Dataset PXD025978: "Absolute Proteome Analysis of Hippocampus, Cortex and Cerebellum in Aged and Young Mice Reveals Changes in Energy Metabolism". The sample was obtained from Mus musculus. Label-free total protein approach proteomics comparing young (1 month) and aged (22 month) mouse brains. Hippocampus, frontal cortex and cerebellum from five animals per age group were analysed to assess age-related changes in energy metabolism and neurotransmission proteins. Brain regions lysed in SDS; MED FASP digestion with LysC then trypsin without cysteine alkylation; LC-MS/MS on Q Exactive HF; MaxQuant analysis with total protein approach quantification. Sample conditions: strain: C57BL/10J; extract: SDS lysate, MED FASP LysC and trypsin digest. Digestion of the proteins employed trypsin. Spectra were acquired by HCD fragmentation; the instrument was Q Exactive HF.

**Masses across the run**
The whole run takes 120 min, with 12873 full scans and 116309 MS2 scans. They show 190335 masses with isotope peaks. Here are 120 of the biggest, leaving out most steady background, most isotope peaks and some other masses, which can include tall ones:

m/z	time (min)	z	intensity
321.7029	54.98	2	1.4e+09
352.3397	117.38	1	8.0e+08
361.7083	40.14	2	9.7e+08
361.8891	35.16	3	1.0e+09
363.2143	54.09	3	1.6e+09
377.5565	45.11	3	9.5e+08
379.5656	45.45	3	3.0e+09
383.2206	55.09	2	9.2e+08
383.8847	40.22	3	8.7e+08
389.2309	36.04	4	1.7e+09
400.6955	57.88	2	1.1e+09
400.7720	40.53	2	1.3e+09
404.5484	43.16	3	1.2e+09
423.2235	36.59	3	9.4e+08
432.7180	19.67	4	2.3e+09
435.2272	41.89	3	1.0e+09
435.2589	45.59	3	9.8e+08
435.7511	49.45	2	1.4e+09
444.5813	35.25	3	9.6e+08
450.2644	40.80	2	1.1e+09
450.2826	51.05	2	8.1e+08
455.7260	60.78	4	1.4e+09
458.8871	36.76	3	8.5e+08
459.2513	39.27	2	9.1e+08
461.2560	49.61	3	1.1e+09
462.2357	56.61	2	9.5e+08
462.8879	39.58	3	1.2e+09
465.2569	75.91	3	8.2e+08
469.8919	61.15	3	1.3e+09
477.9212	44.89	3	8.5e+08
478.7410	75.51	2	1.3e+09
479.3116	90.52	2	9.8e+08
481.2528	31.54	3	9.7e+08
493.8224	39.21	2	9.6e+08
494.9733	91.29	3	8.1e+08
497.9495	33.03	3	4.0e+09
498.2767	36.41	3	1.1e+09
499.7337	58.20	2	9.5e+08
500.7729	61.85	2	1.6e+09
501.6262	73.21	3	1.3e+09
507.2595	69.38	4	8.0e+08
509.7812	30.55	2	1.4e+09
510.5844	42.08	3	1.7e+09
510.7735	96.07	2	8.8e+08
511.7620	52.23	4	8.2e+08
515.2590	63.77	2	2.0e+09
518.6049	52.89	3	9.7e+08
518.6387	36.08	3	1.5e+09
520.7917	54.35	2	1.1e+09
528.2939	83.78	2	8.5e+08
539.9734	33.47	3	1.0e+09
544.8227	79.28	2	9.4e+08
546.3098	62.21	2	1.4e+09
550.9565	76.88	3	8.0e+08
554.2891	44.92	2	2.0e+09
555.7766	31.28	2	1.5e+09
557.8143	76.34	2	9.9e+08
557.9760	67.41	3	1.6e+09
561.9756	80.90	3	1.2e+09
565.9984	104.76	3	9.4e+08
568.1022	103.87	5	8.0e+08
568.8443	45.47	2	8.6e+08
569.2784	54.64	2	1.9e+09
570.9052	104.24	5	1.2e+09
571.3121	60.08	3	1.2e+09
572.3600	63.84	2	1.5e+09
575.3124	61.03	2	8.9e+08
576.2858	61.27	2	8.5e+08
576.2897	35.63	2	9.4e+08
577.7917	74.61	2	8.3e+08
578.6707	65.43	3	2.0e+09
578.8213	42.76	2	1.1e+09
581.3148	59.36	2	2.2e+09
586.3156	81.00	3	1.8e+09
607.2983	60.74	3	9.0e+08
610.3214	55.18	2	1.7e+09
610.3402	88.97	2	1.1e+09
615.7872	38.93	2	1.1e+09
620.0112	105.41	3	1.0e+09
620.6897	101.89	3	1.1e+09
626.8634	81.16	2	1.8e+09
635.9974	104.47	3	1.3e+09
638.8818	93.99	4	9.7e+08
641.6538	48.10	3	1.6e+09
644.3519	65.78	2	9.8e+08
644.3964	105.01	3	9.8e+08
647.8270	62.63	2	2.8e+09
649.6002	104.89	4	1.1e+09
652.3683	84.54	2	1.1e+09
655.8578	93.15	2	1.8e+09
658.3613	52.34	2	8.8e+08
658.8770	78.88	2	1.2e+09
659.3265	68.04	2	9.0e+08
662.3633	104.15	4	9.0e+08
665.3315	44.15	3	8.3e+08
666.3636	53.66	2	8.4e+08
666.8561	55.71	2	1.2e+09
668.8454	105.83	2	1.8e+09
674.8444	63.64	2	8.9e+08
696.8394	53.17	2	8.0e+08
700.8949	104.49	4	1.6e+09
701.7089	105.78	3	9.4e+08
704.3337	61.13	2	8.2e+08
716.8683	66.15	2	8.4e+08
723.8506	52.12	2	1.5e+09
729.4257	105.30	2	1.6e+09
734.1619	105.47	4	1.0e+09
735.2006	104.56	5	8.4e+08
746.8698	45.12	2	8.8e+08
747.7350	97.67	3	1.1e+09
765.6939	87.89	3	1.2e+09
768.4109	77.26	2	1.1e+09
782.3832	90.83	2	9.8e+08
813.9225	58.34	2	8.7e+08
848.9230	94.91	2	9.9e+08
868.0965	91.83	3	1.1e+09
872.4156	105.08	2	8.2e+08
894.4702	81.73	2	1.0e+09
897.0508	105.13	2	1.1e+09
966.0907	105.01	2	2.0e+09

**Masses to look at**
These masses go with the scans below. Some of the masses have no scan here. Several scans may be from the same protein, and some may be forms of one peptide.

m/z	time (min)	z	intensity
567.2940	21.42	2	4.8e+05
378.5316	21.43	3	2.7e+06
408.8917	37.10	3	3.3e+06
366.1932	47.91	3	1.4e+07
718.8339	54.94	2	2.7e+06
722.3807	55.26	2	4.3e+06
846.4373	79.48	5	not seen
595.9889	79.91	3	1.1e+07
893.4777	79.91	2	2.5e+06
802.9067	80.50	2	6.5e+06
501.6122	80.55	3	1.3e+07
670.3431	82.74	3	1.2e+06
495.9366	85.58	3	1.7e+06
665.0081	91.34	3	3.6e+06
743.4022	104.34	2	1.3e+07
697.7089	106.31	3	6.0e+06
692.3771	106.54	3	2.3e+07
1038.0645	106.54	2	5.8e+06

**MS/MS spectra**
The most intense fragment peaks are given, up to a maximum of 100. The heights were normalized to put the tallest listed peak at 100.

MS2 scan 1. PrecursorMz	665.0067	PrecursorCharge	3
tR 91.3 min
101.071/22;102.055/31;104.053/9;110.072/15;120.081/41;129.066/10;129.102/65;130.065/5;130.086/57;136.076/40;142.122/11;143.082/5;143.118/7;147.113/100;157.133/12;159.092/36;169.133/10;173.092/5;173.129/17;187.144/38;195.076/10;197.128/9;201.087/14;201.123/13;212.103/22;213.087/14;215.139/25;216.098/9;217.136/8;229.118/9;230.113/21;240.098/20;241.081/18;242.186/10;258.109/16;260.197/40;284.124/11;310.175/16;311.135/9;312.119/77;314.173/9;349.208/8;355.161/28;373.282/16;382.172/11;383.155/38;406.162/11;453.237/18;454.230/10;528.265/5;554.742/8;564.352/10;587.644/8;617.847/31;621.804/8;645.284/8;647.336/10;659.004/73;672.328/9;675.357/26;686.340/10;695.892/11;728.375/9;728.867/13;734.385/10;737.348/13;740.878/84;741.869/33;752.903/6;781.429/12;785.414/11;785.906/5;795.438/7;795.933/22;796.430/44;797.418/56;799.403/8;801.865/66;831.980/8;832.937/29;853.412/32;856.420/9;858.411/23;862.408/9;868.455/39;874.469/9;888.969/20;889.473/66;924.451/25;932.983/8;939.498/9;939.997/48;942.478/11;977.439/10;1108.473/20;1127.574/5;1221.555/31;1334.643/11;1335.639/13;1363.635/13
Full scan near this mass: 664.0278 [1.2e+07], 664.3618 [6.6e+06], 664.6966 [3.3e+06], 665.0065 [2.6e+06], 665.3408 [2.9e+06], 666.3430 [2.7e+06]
Matched peaks: 101.07 (a1), 102.06 (imm. E), 104.05 (imm. M), 129.10 (y1-H2O), 130.09 (y1-NH3), 136.08 (imm. Y), 143.08 (AA internal), 147.11 (y1), 173.09 (EA-CO internal), 187.14 (y3²⁺), 201.09 (EA internal), 201.12 (DI-CO internal), 229.12 (DI internal), 230.11 (a2), 240.10 (b2-H2O), 241.08 (b2-NH3), 242.19 (y2-H2O), 258.11 (b2), 260.20 (y2), 311.14 (b3-H2O), 312.12 (b3-NH3), 314.17 (IAE internal), 373.28 (y3), 382.17 (b4-H2O), 383.16 (b4-NH3), 617.85 (y10²⁺), 645.28 (b11-H2O²⁺), 659.00 (precursor-H2O³⁺), 675.36 (y11²⁺), 737.35 (b13-H2O²⁺), 740.88 (y12²⁺), 797.42 (y13²⁺), 801.87 (b14-H2O²⁺), 832.94 (y14²⁺), 858.41 (b15-H2O²⁺), 868.46 (y15²⁺), 932.98 (y16²⁺)
Top hit: QEAAIMDYNRDIAEIIK 99%
Source protein: Laminin subunit gamma-1 (Lamc1, P02468)

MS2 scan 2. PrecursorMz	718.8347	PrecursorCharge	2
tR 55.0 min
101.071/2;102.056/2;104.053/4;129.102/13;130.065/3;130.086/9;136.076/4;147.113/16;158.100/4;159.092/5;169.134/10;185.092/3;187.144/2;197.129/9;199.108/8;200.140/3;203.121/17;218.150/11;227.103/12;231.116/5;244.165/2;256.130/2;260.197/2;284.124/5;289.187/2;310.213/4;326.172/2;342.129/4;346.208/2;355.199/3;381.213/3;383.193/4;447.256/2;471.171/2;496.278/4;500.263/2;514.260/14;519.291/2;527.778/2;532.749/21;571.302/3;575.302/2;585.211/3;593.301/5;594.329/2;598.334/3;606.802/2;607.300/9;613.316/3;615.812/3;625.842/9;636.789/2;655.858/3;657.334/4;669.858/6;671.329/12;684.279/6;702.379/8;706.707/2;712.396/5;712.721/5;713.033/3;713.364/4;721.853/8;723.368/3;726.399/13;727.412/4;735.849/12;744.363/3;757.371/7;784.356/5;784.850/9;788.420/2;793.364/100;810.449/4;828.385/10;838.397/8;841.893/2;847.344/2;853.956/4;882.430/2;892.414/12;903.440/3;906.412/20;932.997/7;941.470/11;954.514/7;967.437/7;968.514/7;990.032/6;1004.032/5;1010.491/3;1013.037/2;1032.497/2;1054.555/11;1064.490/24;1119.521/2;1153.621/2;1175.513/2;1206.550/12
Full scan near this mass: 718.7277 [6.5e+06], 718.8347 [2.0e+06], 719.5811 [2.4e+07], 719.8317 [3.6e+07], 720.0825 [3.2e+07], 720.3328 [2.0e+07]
Matched peaks: 102.06 (imm. E), 104.05 (imm. M), 129.10 (y1-H2O), 130.09 (y1-NH3), 147.11 (y1), 203.12 (a2), 231.12 (b2), 260.20 (y2), 575.30 (y5), 788.42 (y7), 903.44 (y8), 1032.50 (y9), 1119.52 (y10), 1206.55 (y11)
Top hit: MVSSEDNVEDALK 90%
Source protein: Double zinc ribbon and ankyrin repeat-containing protein 1 (Dzank1, Q8C008)
Another precursor seems to contribute: LWRDGRGAAQNIIPASTGAAK, 3+, precursor 718.39. Ions: 218.15 (y2), 289.19 (y3), 346.21 (y4), 447.26 (y5), 571.30 (b4), 702.38 (y8)

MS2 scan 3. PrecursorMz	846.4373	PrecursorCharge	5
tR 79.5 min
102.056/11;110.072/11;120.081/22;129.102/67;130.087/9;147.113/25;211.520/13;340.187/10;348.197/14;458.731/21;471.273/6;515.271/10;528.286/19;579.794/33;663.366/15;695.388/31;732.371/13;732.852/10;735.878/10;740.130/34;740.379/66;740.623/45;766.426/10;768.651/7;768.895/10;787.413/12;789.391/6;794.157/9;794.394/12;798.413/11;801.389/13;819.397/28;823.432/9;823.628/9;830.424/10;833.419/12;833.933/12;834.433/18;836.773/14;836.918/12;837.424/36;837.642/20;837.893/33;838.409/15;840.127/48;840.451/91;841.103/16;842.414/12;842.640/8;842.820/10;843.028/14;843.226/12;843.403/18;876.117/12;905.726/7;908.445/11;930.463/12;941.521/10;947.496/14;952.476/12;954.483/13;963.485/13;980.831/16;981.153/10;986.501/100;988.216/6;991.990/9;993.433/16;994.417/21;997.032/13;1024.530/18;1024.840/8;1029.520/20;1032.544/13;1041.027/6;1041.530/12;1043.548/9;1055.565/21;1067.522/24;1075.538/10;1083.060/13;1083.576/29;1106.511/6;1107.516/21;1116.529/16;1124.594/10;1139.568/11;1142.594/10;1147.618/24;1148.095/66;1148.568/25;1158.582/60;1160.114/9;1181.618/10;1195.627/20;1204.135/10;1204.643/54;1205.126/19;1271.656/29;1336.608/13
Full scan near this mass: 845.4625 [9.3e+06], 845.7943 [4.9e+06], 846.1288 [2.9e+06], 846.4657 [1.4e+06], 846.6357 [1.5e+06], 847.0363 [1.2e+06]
Matched peaks: 102.06 (imm. E), 110.07 (imm. H), 120.08 (imm. F), 129.10 (y1-H2O), 130.09 (y1-NH3), 147.11 (y1), 340.19 (PLE internal), 458.73 (b8²⁺), 515.27 (b9²⁺), 528.29 (y10²⁺), 579.79 (b10²⁺), 732.37 (b6), 787.41 (y23³⁺), 801.39 (b7-H2O), 819.40 (b7), 823.43 (y38⁵⁺), 823.63 (y38⁵⁺ 13C), 830.42 (y24³⁺), 841.10 (b23³⁺), 842.82 (precursor-H2O⁵⁺), 843.03 (precursor-NH3⁵⁺), 843.23 (precursor-NH3⁵⁺ 13C), 876.12 (y25³⁺), 930.46 (y26³⁺), 954.48 (b17-H2O²⁺), 963.49 (b17²⁺), 986.50 (y28³⁺), 1029.52 (b9), 1055.57 (y10), 1124.59 (y11-H2O), 1142.59 (y11), 1158.58 (b10), 1271.66 (b11)
Top hit: DLRFAESPLEIPAYHEGASARLPTHQAQSPGFAHITGQK 90%
Source protein: Double zinc ribbon and ankyrin repeat-containing protein 1 (Dzank1, Q8C008)

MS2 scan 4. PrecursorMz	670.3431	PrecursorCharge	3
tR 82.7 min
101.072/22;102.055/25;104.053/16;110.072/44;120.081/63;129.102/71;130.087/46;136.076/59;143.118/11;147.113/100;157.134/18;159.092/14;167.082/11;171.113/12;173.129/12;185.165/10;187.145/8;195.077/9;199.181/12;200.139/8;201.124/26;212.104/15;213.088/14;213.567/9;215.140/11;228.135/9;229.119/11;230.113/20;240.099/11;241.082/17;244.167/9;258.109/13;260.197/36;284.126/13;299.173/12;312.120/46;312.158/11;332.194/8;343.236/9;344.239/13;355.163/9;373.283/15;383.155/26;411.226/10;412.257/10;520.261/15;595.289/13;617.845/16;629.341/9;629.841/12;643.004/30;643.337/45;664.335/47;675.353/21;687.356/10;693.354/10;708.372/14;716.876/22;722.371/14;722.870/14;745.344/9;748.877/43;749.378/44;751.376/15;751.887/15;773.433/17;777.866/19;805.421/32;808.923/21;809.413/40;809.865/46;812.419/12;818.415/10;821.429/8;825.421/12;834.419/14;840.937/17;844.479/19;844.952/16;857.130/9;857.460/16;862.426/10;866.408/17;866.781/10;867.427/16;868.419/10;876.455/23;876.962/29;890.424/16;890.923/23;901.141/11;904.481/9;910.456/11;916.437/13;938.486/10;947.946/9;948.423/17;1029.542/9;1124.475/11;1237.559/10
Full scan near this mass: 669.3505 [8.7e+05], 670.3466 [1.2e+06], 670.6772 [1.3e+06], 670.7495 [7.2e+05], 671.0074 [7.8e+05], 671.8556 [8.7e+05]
Compared with scan 1, the neutral mass is about 16.01 Da heavier. The peaks in common include scan 1's b2, y1, y2, y3, y3²⁺, y10²⁺ and y11²⁺. Moved by the same mass, divided by the ion's charge: scan 1's y12²⁺ to 748.88, y13²⁺ to 805.42, y14²⁺ to 840.94, y15²⁺ to 876.46.
Matched peaks: 101.07 (a1), 102.06 (imm. E), 104.05 (imm. M), 129.10 (y1-H2O), 130.09 (y1-NH3), 136.08 (imm. Y), 147.11 (y1), 187.15 (y3²⁺), 230.11 (a2), 240.10 (b2-H2O), 241.08 (b2-NH3), 258.11 (b2), 260.20 (y2), 312.12 (b3-NH3), 373.28 (y3), 383.16 (b4-NH3), 617.85 (y10²⁺), 664.34 (precursor-H2O³⁺), 675.35 (y11²⁺), 716.88 (y12-CH4SO²⁺), 745.34 (b13-H2O²⁺), 748.88 (y12²⁺), 749.38 (y12²⁺ 13C), 805.42 (y13²⁺), 809.87 (b14-H2O²⁺), 840.94 (y14²⁺), 866.41 (b15-H2O²⁺), 876.46 (y15²⁺), 876.96 (y15²⁺ 13C)
Top hit: QEAAIM[Oxidation]DYNRDIAEIIK 99%
Source protein: Laminin subunit gamma-1 (Lamc1, P02468)

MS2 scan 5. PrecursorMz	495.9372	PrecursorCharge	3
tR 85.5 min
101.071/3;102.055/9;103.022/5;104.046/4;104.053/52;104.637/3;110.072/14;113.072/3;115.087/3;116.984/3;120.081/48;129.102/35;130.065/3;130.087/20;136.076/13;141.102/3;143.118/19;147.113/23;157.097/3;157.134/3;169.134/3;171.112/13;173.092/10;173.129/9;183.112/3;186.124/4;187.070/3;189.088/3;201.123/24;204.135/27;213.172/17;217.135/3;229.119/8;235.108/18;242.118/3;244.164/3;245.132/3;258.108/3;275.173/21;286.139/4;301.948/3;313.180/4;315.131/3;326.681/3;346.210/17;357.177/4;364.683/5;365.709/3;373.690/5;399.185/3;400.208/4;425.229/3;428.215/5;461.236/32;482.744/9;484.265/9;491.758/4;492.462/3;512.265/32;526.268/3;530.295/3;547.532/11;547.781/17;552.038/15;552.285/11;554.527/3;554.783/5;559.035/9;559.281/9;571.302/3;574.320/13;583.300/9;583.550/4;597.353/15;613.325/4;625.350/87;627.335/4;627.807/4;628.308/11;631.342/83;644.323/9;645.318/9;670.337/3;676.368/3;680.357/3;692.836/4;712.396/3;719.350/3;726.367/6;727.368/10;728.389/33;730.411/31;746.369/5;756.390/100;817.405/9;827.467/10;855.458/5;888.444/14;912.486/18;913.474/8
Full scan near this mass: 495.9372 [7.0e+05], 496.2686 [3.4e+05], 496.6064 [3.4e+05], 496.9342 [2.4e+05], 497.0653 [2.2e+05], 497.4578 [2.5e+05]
Matched peaks: 101.07 (imm. Q), 104.05 (imm. M), 129.10 (y1-H2O), 130.09 (y1-NH3), 143.12 (GL-CO internal), 147.11 (y1), 157.10 (VG internal), 171.11 (GL internal), 186.12 (y2-H2O), 187.07 (DA internal), 201.12 (LD-CO internal), 204.14 (y2), 217.14 (LM-CO internal), 229.12 (LD internal), 245.13 (LM internal), 258.11 (DAA internal), 275.17 (y3), 286.14 (GLD internal), 313.18 (b5²⁺), 315.13 (DAAG internal), 346.21 (y4), 357.18 (GLDA internal), 365.71 (y8²⁺), 399.19 (b3), 461.24 (y5), 512.27 (b4), 574.32 (y6), 597.35 (a5), 625.35 (b5), 631.34 (y7), 712.40 (y8-H2O), 730.41 (y8), 756.39 (b6), 827.47 (a7), 855.46 (b7), 912.49 (b8)
Top hit: [Gln->pyro-Glu]-QMRILMVGLDAAGK 99%
Source protein: ADP-ribosylation factor 4 (Arf4, P61750) (or a close relative)

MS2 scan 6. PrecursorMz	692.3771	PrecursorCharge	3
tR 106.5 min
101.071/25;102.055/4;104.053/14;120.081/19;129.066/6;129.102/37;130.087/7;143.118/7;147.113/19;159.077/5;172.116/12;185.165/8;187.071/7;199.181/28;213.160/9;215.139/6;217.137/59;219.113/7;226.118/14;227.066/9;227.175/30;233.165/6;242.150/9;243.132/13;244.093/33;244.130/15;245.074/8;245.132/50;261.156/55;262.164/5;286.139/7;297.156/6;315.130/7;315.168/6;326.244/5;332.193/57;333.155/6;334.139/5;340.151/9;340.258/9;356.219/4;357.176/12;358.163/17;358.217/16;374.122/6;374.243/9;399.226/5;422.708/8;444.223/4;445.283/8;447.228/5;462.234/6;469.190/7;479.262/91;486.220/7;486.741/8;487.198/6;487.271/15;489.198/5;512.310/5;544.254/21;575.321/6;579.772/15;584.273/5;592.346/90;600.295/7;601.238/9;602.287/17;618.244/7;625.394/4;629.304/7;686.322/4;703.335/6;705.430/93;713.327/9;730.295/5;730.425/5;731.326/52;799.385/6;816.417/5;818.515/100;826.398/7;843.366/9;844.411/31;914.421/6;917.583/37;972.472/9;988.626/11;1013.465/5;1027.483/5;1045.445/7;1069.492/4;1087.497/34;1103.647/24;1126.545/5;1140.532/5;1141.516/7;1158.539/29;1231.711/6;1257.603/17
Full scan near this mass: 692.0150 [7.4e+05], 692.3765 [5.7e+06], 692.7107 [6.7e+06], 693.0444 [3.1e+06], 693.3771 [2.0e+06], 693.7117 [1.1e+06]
Matched peaks: 101.07 (imm. Q), 102.06 (imm. E), 104.05 (imm. M), 120.08 (imm. F), 129.10 (y1-H2O), 130.09 (y1-NH3), 147.11 (y1), 159.08 (DA-CO internal), 185.17 (VL-CO internal), 187.07 (DA internal), 199.18 (LL-CO internal), 213.16 (VL internal), 215.14 (LE-CO internal), 217.14 (a2), 219.11 (FA internal), 227.18 (LL internal), 242.15 (LQ internal), 243.13 (LE internal), 244.09 (QD internal), 244.13 (y2-NH3), 245.13 (b2), 261.16 (y2), 286.14 (DAV internal), 315.13 (QDA internal), 315.17 (y3-NH3), 326.24 (VLL internal), 332.19 (y3), 333.16 (FAN internal), 340.15 (LED-H2O internal), 340.26 (LLL internal), 356.22 (LLE internal), 357.18 (LQD internal), 358.16 (LED internal), 358.22 (b3), 374.12 (EDE internal), 374.24 (LLF internal), 399.23 (DAVL internal), 445.28 (LLFA internal), 462.23 (y4-NH3), 479.26 (y4), 486.22 (DELQ internal), 575.32 (y5-NH3), 584.27 (b5-H2O), 592.35 (y5), 602.29 (b5), 703.34 (a6), 705.43 (y6), 731.33 (b6), 816.42 (a7), 818.52 (y7), 826.40 (b7-H2O), 844.41 (b7), 917.58 (y8), 972.47 (b8), 988.63 (y9), 1069.49 (b9-H2O), 1087.50 (b9), 1103.65 (y10), 1140.53 (b10-H2O), 1141.52 (b10-NH3), 1158.54 (b10), 1231.71 (y11), 1257.60 (b11)
Top hit: MLLEDELQDAVLLLFANK 99%
Source protein: ADP-ribosylation factor 4 (Arf4, P61750)

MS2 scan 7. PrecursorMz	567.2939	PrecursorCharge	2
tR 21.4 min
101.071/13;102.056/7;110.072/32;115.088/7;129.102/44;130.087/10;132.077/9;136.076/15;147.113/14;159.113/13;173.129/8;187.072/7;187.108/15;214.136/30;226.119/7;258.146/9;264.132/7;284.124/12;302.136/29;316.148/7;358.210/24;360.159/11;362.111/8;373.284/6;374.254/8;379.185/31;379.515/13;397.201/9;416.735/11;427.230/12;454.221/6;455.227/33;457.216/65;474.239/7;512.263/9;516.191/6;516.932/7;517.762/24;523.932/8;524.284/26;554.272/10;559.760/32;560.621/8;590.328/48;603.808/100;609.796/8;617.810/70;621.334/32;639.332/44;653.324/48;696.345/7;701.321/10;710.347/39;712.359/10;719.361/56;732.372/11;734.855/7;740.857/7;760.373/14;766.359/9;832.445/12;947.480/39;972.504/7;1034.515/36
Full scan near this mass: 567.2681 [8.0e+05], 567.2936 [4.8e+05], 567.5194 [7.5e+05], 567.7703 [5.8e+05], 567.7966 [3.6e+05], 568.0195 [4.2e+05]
Matched peaks: 102.06 (imm. E), 129.10 (y1-H2O), 130.09 (y1-NH3), 147.11 (y1), 159.11 (a2), 187.11 (b2), 284.12 (b3-H2O), 302.14 (b3), 374.25 (y3), 416.74 (y7²⁺), 474.24 (y8²⁺), 517.76 (y9²⁺), 590.33 (y5), 719.36 (y6), 832.45 (y7), 947.48 (y8), 1034.52 (y9)
Top hit: VSDLESEARK 99%
Source protein: Laminin subunit gamma-1 (Lamc1, P02468)

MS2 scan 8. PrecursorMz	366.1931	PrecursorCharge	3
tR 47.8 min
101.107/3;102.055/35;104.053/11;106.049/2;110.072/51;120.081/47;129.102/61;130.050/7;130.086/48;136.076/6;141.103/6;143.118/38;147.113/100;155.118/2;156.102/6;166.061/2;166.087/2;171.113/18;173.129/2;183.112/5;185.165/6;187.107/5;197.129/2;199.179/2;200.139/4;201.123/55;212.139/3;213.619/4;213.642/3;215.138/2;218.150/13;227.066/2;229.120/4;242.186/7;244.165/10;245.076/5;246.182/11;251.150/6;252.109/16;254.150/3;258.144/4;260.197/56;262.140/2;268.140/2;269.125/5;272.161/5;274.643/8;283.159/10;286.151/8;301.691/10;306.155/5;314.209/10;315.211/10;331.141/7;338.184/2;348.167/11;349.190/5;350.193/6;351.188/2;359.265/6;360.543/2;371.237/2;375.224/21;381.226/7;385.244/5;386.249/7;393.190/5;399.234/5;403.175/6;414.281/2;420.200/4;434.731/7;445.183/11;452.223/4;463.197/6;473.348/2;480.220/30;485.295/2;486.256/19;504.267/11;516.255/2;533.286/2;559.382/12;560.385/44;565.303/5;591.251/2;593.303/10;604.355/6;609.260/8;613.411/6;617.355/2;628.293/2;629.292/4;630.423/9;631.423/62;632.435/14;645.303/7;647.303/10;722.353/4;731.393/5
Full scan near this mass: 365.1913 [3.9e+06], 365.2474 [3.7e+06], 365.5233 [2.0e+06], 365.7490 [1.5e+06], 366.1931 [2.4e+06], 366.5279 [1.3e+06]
Matched peaks: 101.11 (imm. K), 102.06 (imm. E), 110.07 (imm. H), 129.10 (y1-H2O), 130.09 (y1-NH3), 147.11 (y1), 201.12 (a2), 229.12 (b2), 242.19 (y2-H2O), 260.20 (y2), 338.18 (a3), 348.17 (b3-H2O), 375.22 (y3), 434.73 (y7²⁺), 452.22 (a4), 463.20 (b4-NH3), 480.22 (b4), 486.26 (y4-H2O), 504.27 (y4), 593.30 (b5), 617.36 (y5), 722.35 (b6), 731.39 (y6)
Top hit: DIHNLEDIK 99%
Source protein: Laminin subunit gamma-1 (Lamc1, P02468)

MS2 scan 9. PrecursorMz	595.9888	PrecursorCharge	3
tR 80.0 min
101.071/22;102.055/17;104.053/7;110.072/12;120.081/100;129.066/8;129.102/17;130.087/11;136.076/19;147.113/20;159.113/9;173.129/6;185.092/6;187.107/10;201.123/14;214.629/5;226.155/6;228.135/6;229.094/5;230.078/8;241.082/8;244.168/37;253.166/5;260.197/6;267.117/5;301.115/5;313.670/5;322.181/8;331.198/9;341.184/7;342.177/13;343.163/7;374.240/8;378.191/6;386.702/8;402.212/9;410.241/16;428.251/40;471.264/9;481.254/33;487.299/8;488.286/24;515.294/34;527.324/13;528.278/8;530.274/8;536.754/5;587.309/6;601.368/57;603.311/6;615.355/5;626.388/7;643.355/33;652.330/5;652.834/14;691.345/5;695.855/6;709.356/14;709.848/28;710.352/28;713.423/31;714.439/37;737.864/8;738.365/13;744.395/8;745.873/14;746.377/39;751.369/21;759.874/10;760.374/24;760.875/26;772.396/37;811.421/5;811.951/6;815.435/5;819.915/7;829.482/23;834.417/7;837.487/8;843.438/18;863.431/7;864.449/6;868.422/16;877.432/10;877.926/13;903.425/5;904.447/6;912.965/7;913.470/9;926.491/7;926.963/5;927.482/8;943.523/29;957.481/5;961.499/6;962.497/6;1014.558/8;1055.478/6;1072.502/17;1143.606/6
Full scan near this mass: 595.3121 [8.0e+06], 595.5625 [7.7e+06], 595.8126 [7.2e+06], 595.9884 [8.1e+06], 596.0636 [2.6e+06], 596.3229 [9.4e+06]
Matched peaks: 101.07 (imm. Q), 102.06 (imm. E), 129.10 (y1-H2O), 130.09 (y1-NH3), 147.11 (y1), 260.20 (y2), 301.12 (AND internal), 313.67 (b6-NH3²⁺), 322.18 (b6²⁺), 342.18 (LNN internal), 343.16 (NDI internal), 374.24 (y3), 378.19 (b7-NH3²⁺), 386.70 (b7²⁺), 402.21 (b4), 487.30 (a5), 488.29 (y4), 515.29 (b5), 536.75 (b10²⁺), 601.37 (y5), 615.36 (a6), 643.36 (b6), 772.40 (b7), 811.42 (b15-H2O²⁺), 815.44 (a8), 829.48 (y7), 843.44 (b8), 926.49 (y8-NH3), 943.52 (y8), 957.48 (b9), 1014.56 (y9), 1055.48 (b10-NH3), 1072.50 (b10), 1143.61 (y10)
Top hit: GRSTLQEANDILNNLK 99%
Source protein: Laminin subunit gamma-1 (Lamc1, P02468)

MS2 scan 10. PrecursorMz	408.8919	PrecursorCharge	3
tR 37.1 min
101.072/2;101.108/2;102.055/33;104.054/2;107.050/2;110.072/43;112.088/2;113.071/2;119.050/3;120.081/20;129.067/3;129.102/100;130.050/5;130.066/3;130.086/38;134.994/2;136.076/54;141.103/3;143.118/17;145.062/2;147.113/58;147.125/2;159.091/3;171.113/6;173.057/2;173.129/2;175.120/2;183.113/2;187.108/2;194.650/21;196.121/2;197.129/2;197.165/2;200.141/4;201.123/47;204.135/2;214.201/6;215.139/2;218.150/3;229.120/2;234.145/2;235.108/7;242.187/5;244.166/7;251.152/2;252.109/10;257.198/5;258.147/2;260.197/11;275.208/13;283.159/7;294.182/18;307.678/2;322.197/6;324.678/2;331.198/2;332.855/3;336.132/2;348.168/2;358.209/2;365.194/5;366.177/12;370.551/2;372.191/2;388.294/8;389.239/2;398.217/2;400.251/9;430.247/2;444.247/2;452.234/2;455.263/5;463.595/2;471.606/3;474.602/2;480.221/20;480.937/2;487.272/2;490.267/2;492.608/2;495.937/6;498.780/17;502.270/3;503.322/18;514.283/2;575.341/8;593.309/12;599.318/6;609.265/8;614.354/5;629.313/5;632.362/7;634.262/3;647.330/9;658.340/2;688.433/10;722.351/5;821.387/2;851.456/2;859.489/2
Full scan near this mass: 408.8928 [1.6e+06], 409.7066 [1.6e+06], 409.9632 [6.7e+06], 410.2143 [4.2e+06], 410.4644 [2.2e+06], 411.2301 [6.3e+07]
Against scan 8, this peptide measures about 128.10 Da heavier. Recurring here: scan 8's b2, b4, b5, b6 and y1. Shifted by that mass, divided by the ion's charge: that scan's y2 to 388.29 (y3 here), y3 to 503.32 (y4 here), y4 to 632.36 (y5 here), y6 to 859.49 (y7 here), y7²⁺ to 498.78 (y8²⁺ here).
Matched peaks: 101.11 (imm. K), 102.06 (imm. E), 110.07 (imm. H), 129.10 (y1-H2O), 130.09 (y1-NH3), 147.11 (y1), 194.65 (y3²⁺), 201.12 (a2), 229.12 (b2), 242.19 (IK internal), 251.15 (IH internal), 252.11 (HN internal), 257.20 (y2-H2O), 275.21 (y2), 307.68 (y5-H2O²⁺), 332.86 (y8³⁺), 348.17 (b3-H2O), 365.19 (IHN internal), 366.18 (b3), 370.55 (y9³⁺), 388.29 (y3), 430.25 (y7²⁺), 480.22 (b4), 490.27 (y8-NH3²⁺), 498.78 (y8²⁺), 503.32 (y4), 593.31 (b5), 614.35 (y5-H2O), 632.36 (y5), 722.35 (b6), 859.49 (y7)
Top hit: DIHNLEDIKK 99%
Source protein: Laminin subunit gamma-1 (Lamc1, P02468)

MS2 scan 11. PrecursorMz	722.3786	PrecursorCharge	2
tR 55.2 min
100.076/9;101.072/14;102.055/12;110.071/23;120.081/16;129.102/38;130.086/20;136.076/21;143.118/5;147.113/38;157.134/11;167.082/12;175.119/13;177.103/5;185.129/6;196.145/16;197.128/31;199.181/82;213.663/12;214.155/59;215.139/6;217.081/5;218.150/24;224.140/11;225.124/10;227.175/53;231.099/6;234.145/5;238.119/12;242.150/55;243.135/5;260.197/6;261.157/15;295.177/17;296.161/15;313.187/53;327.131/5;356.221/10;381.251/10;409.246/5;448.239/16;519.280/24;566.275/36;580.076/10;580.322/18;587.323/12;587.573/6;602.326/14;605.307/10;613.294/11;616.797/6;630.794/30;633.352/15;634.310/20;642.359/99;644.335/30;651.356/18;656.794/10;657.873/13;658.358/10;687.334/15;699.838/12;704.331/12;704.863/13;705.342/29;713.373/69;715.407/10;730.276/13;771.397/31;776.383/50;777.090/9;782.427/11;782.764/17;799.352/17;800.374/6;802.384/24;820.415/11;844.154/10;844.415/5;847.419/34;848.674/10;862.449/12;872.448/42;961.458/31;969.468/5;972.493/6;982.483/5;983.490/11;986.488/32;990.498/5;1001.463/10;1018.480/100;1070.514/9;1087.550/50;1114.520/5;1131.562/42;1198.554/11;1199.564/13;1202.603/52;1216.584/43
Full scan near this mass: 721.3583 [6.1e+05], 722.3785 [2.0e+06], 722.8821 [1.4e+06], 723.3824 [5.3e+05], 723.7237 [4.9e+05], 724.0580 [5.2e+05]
Matched peaks: 101.07 (a1), 102.06 (imm. E), 129.10 (y1-H2O), 130.09 (y1-NH3), 147.11 (y1), 157.13 (LA-CO internal), 185.13 (LA internal), 214.16 (a2), 218.15 (y2), 224.14 (b2-H2O), 225.12 (b2-NH3), 231.10 (TE internal), 242.15 (b2), 295.18 (b3-H2O), 296.16 (b3-NH3), 313.19 (b3), 409.25 (b4-NH3), 448.24 (y4), 519.28 (y5), 634.31 (y6), 687.33 (y7-H2O), 705.34 (y7), 713.37 (precursor-H2O²⁺), 776.38 (y8), 847.42 (y9), 961.46 (y10), 1001.46 (y11-NH3), 1018.48 (y11), 1131.56 (y12), 1202.60 (y13)
Top hit: QLALGNAAADATEAK 99%
Source protein: Laminin subunit gamma-1 (Lamc1, P02468)

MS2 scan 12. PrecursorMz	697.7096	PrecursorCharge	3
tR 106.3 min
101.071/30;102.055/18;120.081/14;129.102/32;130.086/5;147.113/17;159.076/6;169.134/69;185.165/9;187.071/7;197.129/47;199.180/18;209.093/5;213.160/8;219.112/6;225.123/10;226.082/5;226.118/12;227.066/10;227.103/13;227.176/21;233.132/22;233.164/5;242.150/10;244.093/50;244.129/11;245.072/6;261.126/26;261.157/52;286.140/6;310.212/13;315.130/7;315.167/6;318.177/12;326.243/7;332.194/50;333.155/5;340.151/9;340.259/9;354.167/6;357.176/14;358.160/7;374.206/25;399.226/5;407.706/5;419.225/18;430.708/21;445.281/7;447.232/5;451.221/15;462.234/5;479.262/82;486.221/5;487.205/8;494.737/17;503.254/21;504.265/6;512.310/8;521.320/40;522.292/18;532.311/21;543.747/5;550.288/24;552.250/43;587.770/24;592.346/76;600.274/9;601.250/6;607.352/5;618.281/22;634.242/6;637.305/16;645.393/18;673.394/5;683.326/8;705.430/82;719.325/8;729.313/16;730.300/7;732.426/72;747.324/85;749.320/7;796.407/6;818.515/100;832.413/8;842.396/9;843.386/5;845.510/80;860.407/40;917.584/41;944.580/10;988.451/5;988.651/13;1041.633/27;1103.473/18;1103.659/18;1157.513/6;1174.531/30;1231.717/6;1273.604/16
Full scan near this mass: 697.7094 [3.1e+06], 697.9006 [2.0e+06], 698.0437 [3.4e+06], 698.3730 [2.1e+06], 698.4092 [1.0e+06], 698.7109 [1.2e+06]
Relative to scan 6, the neutral mass is about 16.00 Da heavier. Shared peaks include that scan's y2, y3, y4, y5, y6, y7, y8 and y11. Shifted by that mass: that scan's b2 to 261.13, b5 to 618.28, b6 to 747.32, b7 to 860.41, b10 to 1174.53.
Matched peaks: 101.07 (imm. Q), 102.06 (imm. E), 120.08 (imm. F), 129.10 (y1-H2O), 130.09 (y1-NH3), 147.11 (y1), 159.08 (DA-CO internal), 185.17 (VL-CO internal), 187.07 (DA internal), 197.13 (b2-CH4SO), 199.18 (LL-CO internal), 213.16 (VL internal), 219.11 (FA internal), 227.18 (LL internal), 233.13 (a2), 242.15 (LQ internal), 244.09 (QD internal), 244.13 (y2-NH3), 261.13 (b2), 261.16 (y2), 286.14 (DAV internal), 310.21 (b3-CH4SO), 315.13 (QDA internal), 315.17 (y3-NH3), 326.24 (VLL internal), 332.19 (y3), 333.16 (FAN internal), 340.15 (LED-H2O internal), 340.26 (LLL internal), 357.18 (LQD internal), 358.16 (LED internal), 399.23 (DAVL internal), 445.28 (LLFA internal), 462.23 (y4-NH3), 479.26 (y4), 486.22 (DELQ internal), 487.21 (LEDE internal), 503.25 (b4), 592.35 (y5), 600.27 (b5-H2O), 607.35 (y11-H2O²⁺), 618.28 (b5), 683.33 (b6-CH4SO), 705.43 (y6), 719.33 (a6), 729.31 (b6-H2O), 747.32 (b6), 796.41 (b7-CH4SO), 818.52 (y7), 832.41 (a7), 842.40 (b7-H2O), 860.41 (b7), 917.58 (y8), 1157.51 (b10-NH3), 1174.53 (b10), 1231.72 (y11), 1273.60 (b11)
Top hit: M[Oxidation]LLEDELQDAVLLLFANK 99%
Source protein: ADP-ribosylation factor 4 (Arf4, P61750)

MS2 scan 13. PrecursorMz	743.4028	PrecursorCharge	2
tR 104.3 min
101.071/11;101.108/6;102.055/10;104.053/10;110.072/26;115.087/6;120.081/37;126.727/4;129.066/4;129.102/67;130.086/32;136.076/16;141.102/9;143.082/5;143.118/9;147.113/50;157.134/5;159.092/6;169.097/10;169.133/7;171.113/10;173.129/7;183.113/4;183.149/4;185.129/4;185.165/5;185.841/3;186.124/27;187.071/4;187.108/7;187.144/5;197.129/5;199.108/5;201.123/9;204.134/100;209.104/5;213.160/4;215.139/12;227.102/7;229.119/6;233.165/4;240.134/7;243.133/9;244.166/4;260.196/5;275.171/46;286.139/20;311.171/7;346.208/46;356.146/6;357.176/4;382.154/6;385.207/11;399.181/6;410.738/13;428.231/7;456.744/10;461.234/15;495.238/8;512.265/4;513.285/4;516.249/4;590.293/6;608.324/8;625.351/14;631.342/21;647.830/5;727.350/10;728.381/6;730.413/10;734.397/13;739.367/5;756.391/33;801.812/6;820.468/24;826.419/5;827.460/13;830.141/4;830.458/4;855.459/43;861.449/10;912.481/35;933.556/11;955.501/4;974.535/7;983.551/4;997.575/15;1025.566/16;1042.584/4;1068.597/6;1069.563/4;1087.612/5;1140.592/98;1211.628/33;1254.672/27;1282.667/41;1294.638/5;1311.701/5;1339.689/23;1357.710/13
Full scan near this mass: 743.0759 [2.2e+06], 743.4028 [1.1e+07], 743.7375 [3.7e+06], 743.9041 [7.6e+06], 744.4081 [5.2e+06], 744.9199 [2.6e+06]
Same neutral mass as scan 5, at another charge, but 19 min later. The peaks in common include scan 5's b8, y1, y2, y3, y4, y5, y7 and y8.
Matched peaks: 101.07 (imm. Q), 101.11 (imm. K), 104.05 (imm. M), 115.09 (AA-CO internal), 129.07 (AG internal), 129.10 (y1-H2O), 130.09 (y1-NH3), 143.08 (AA internal), 143.12 (GL-CO internal), 147.11 (y1), 171.11 (GL internal), 186.12 (y2-H2O), 187.07 (DA internal), 187.11 (y2-NH3), 201.12 (LD-CO internal), 204.13 (y2), 229.12 (LD internal), 275.17 (y3), 286.14 (GLD internal), 346.21 (y4), 357.18 (GLDA internal), 382.15 (b3-NH3), 385.21 (VGLD internal), 399.18 (b3), 428.23 (b7²⁺), 456.74 (b8²⁺), 461.23 (y5), 495.24 (b4-NH3), 512.27 (b4), 513.29 (b9²⁺), 608.32 (b5-NH3), 625.35 (b5), 631.34 (y7), 730.41 (y8), 734.40 (precursor-H2O²⁺), 739.37 (b6-NH3), 756.39 (b6), 827.46 (a7), 855.46 (b7), 861.45 (y9), 912.48 (b8), 974.54 (y10), 997.58 (a9), 1025.57 (b9), 1087.61 (y11), 1140.59 (b10), 1211.63 (b11), 1254.67 (a12), 1282.67 (b12), 1311.70 (a13), 1339.69 (b13)
Top hit: [Gln->pyro-Glu]-QMRILMVGLDAAGK 99%
Source protein: ADP-ribosylation factor 4 (Arf4, P61750) (or a close relative)

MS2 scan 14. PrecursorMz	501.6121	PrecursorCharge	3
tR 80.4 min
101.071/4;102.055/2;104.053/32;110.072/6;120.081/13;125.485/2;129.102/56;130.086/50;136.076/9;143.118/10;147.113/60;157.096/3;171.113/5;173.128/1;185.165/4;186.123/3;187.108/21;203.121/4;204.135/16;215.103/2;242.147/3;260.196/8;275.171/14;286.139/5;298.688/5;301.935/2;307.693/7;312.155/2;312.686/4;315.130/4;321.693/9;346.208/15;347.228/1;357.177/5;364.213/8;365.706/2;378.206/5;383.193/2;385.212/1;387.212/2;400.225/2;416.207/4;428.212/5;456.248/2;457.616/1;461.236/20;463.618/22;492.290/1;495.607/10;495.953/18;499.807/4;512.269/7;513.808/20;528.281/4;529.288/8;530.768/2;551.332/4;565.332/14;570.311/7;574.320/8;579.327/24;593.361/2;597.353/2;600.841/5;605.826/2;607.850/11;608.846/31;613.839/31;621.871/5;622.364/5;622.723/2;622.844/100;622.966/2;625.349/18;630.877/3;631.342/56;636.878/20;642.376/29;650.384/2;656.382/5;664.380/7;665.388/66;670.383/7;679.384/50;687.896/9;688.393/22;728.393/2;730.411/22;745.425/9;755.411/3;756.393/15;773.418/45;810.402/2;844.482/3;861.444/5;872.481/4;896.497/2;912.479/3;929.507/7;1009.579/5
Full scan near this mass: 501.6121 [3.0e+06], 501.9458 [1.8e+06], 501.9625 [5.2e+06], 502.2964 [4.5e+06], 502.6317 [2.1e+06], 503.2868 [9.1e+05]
Compared with scan 13, this peptide measures about 17.02 Da heavier. The peaks in common include that scan's y1, y2, y3, y4, y5, y7, y8 and y9. Moved by the same mass: scan 13's b3 to 416.21, b4 to 529.29, b5 to 642.38, b6 to 773.42, b7 to 872.48.
Matched peaks: 101.07 (a1), 104.05 (imm. M), 129.10 (y1-H2O), 130.09 (y1-NH3), 143.12 (GL-CO internal), 147.11 (y1), 157.10 (VG internal), 171.11 (GL internal), 186.12 (y2-H2O), 187.11 (y2-NH3), 204.14 (y2), 275.17 (y3), 286.14 (GLD internal), 312.69 (b5-H2O²⁺), 315.13 (DAAG internal), 321.69 (b5²⁺), 346.21 (y4), 357.18 (GLDA internal), 365.71 (y8²⁺), 378.21 (b6-H2O²⁺), 387.21 (b6²⁺), 416.21 (b3), 456.25 (b8-H2O²⁺), 461.24 (y5), 495.61 (precursor-H2O³⁺), 512.27 (b4-NH3), 529.29 (b4), 570.31 (b10-H2O²⁺), 574.32 (y6), 605.83 (b11-H2O²⁺), 622.36 (y12²⁺), 625.35 (b5-NH3), 631.34 (y7), 642.38 (b5), 730.41 (y8), 745.43 (a6), 755.41 (b6-H2O), 756.39 (b6-NH3), 773.42 (b6), 861.44 (y9), 872.48 (b7), 912.48 (b8-NH3), 929.51 (b8)
Top hit: QMRILMVGLDAAGK 99%
Source protein: ADP-ribosylation factor 4 (Arf4, P61750) (or a close relative)

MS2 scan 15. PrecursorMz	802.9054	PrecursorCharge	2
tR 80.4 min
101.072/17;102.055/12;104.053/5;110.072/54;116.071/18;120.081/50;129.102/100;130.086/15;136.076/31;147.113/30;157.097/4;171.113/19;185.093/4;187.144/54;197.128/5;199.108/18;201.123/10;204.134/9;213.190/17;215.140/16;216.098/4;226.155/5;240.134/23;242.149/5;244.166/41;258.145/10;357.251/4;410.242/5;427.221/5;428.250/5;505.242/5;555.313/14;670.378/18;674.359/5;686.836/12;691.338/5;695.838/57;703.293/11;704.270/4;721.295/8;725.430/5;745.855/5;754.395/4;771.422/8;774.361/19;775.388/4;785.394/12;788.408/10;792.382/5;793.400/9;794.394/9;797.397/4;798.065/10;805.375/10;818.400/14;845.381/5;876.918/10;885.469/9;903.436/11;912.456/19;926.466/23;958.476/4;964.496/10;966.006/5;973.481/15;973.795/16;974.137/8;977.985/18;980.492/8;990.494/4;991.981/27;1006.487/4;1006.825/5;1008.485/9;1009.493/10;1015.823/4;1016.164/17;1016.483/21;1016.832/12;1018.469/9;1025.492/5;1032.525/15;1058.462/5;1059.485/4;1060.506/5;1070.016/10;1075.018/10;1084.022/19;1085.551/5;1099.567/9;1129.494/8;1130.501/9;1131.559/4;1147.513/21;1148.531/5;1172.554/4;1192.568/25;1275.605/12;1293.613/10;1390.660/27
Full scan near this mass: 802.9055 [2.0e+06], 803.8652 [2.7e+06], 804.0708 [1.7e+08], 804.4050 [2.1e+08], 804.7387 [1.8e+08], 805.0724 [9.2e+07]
Matched peaks: 102.06 (imm. E), 116.07 (y1), 120.08 (imm. F), 187.14 (a2), 197.13 (b2-H2O), 215.14 (b2), 226.16 (y2-H2O), 244.17 (y2), 427.22 (PSIE internal), 555.31 (y5-H2O), 670.38 (y6), 686.84 (y13-H2O²⁺), 695.84 (y13²⁺), 754.40 (y7-NH3), 771.42 (y7), 794.39 (precursor-NH3²⁺), 885.47 (y8), 1192.57 (y11), 1275.61 (y12-H2O), 1293.61 (y12), 1390.66 (y13)
Top hit: TLPTGCFNTPSIEKP 98%
Source protein: Laminin subunit gamma-1 (Lamc1, P02468)

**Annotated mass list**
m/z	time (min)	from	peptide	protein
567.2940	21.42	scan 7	VSDLESEARK	Lamc1
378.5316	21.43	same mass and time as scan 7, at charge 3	VSDLESEARK	Lamc1
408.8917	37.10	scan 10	DIHNLEDIKK	Lamc1
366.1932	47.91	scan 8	DIHNLEDIK	Lamc1
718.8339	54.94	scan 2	MVSSEDNVEDALK	Dzank1
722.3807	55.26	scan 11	QLALGNAAADATEAK	Lamc1
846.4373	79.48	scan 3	DLRFAESPLEIPAYHEGASARLPTHQAQSPGFAHITGQK	Dzank1
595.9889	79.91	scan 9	GRSTLQEANDILNNLK	Lamc1
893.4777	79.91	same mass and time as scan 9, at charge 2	GRSTLQEANDILNNLK	Lamc1
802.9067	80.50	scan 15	TLPTGCFNTPSIEKP	Lamc1
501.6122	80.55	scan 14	QMRILMVGLDAAGK	Arf4 (or a close relative)
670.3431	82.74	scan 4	QEAAIM[Oxidation]DYNRDIAEIIK	Lamc1
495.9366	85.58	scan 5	[Gln->pyro-Glu]-QMRILMVGLDAAGK	Arf4 (or a close relative)
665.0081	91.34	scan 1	QEAAIMDYNRDIAEIIK	Lamc1
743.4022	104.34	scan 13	[Gln->pyro-Glu]-QMRILMVGLDAAGK	Arf4 (or a close relative)
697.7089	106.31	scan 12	M[Oxidation]LLEDELQDAVLLLFANK	Arf4
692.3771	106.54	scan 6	MLLEDELQDAVLLLFANK	Arf4
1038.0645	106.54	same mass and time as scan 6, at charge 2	MLLEDELQDAVLLLFANK	Arf4

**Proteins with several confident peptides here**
- Scans 1, 4, 7, 8, 9, 10, 11 and 15: 7 peptides of Laminin subunit gamma-1 (Lamc1, P02468). These scans cover residues 1354-1369, 1407-1421 and 1556-1607 of its 1607 residues.
- Scans 2 and 3: 2 peptides of Double zinc ribbon and ankyrin repeat-containing protein 1 (Dzank1, Q8C008). These scans cover residues 109-121 and 173-211 of its 778 residues.
- Scans 5, 6, 12, 13 and 14: 2 peptides of ADP-ribosylation factor 4 (Arf4, P61750). These scans cover residues 17-30 and 110-127 of its 180 residues. 1 of the peptides could also come from a close relative.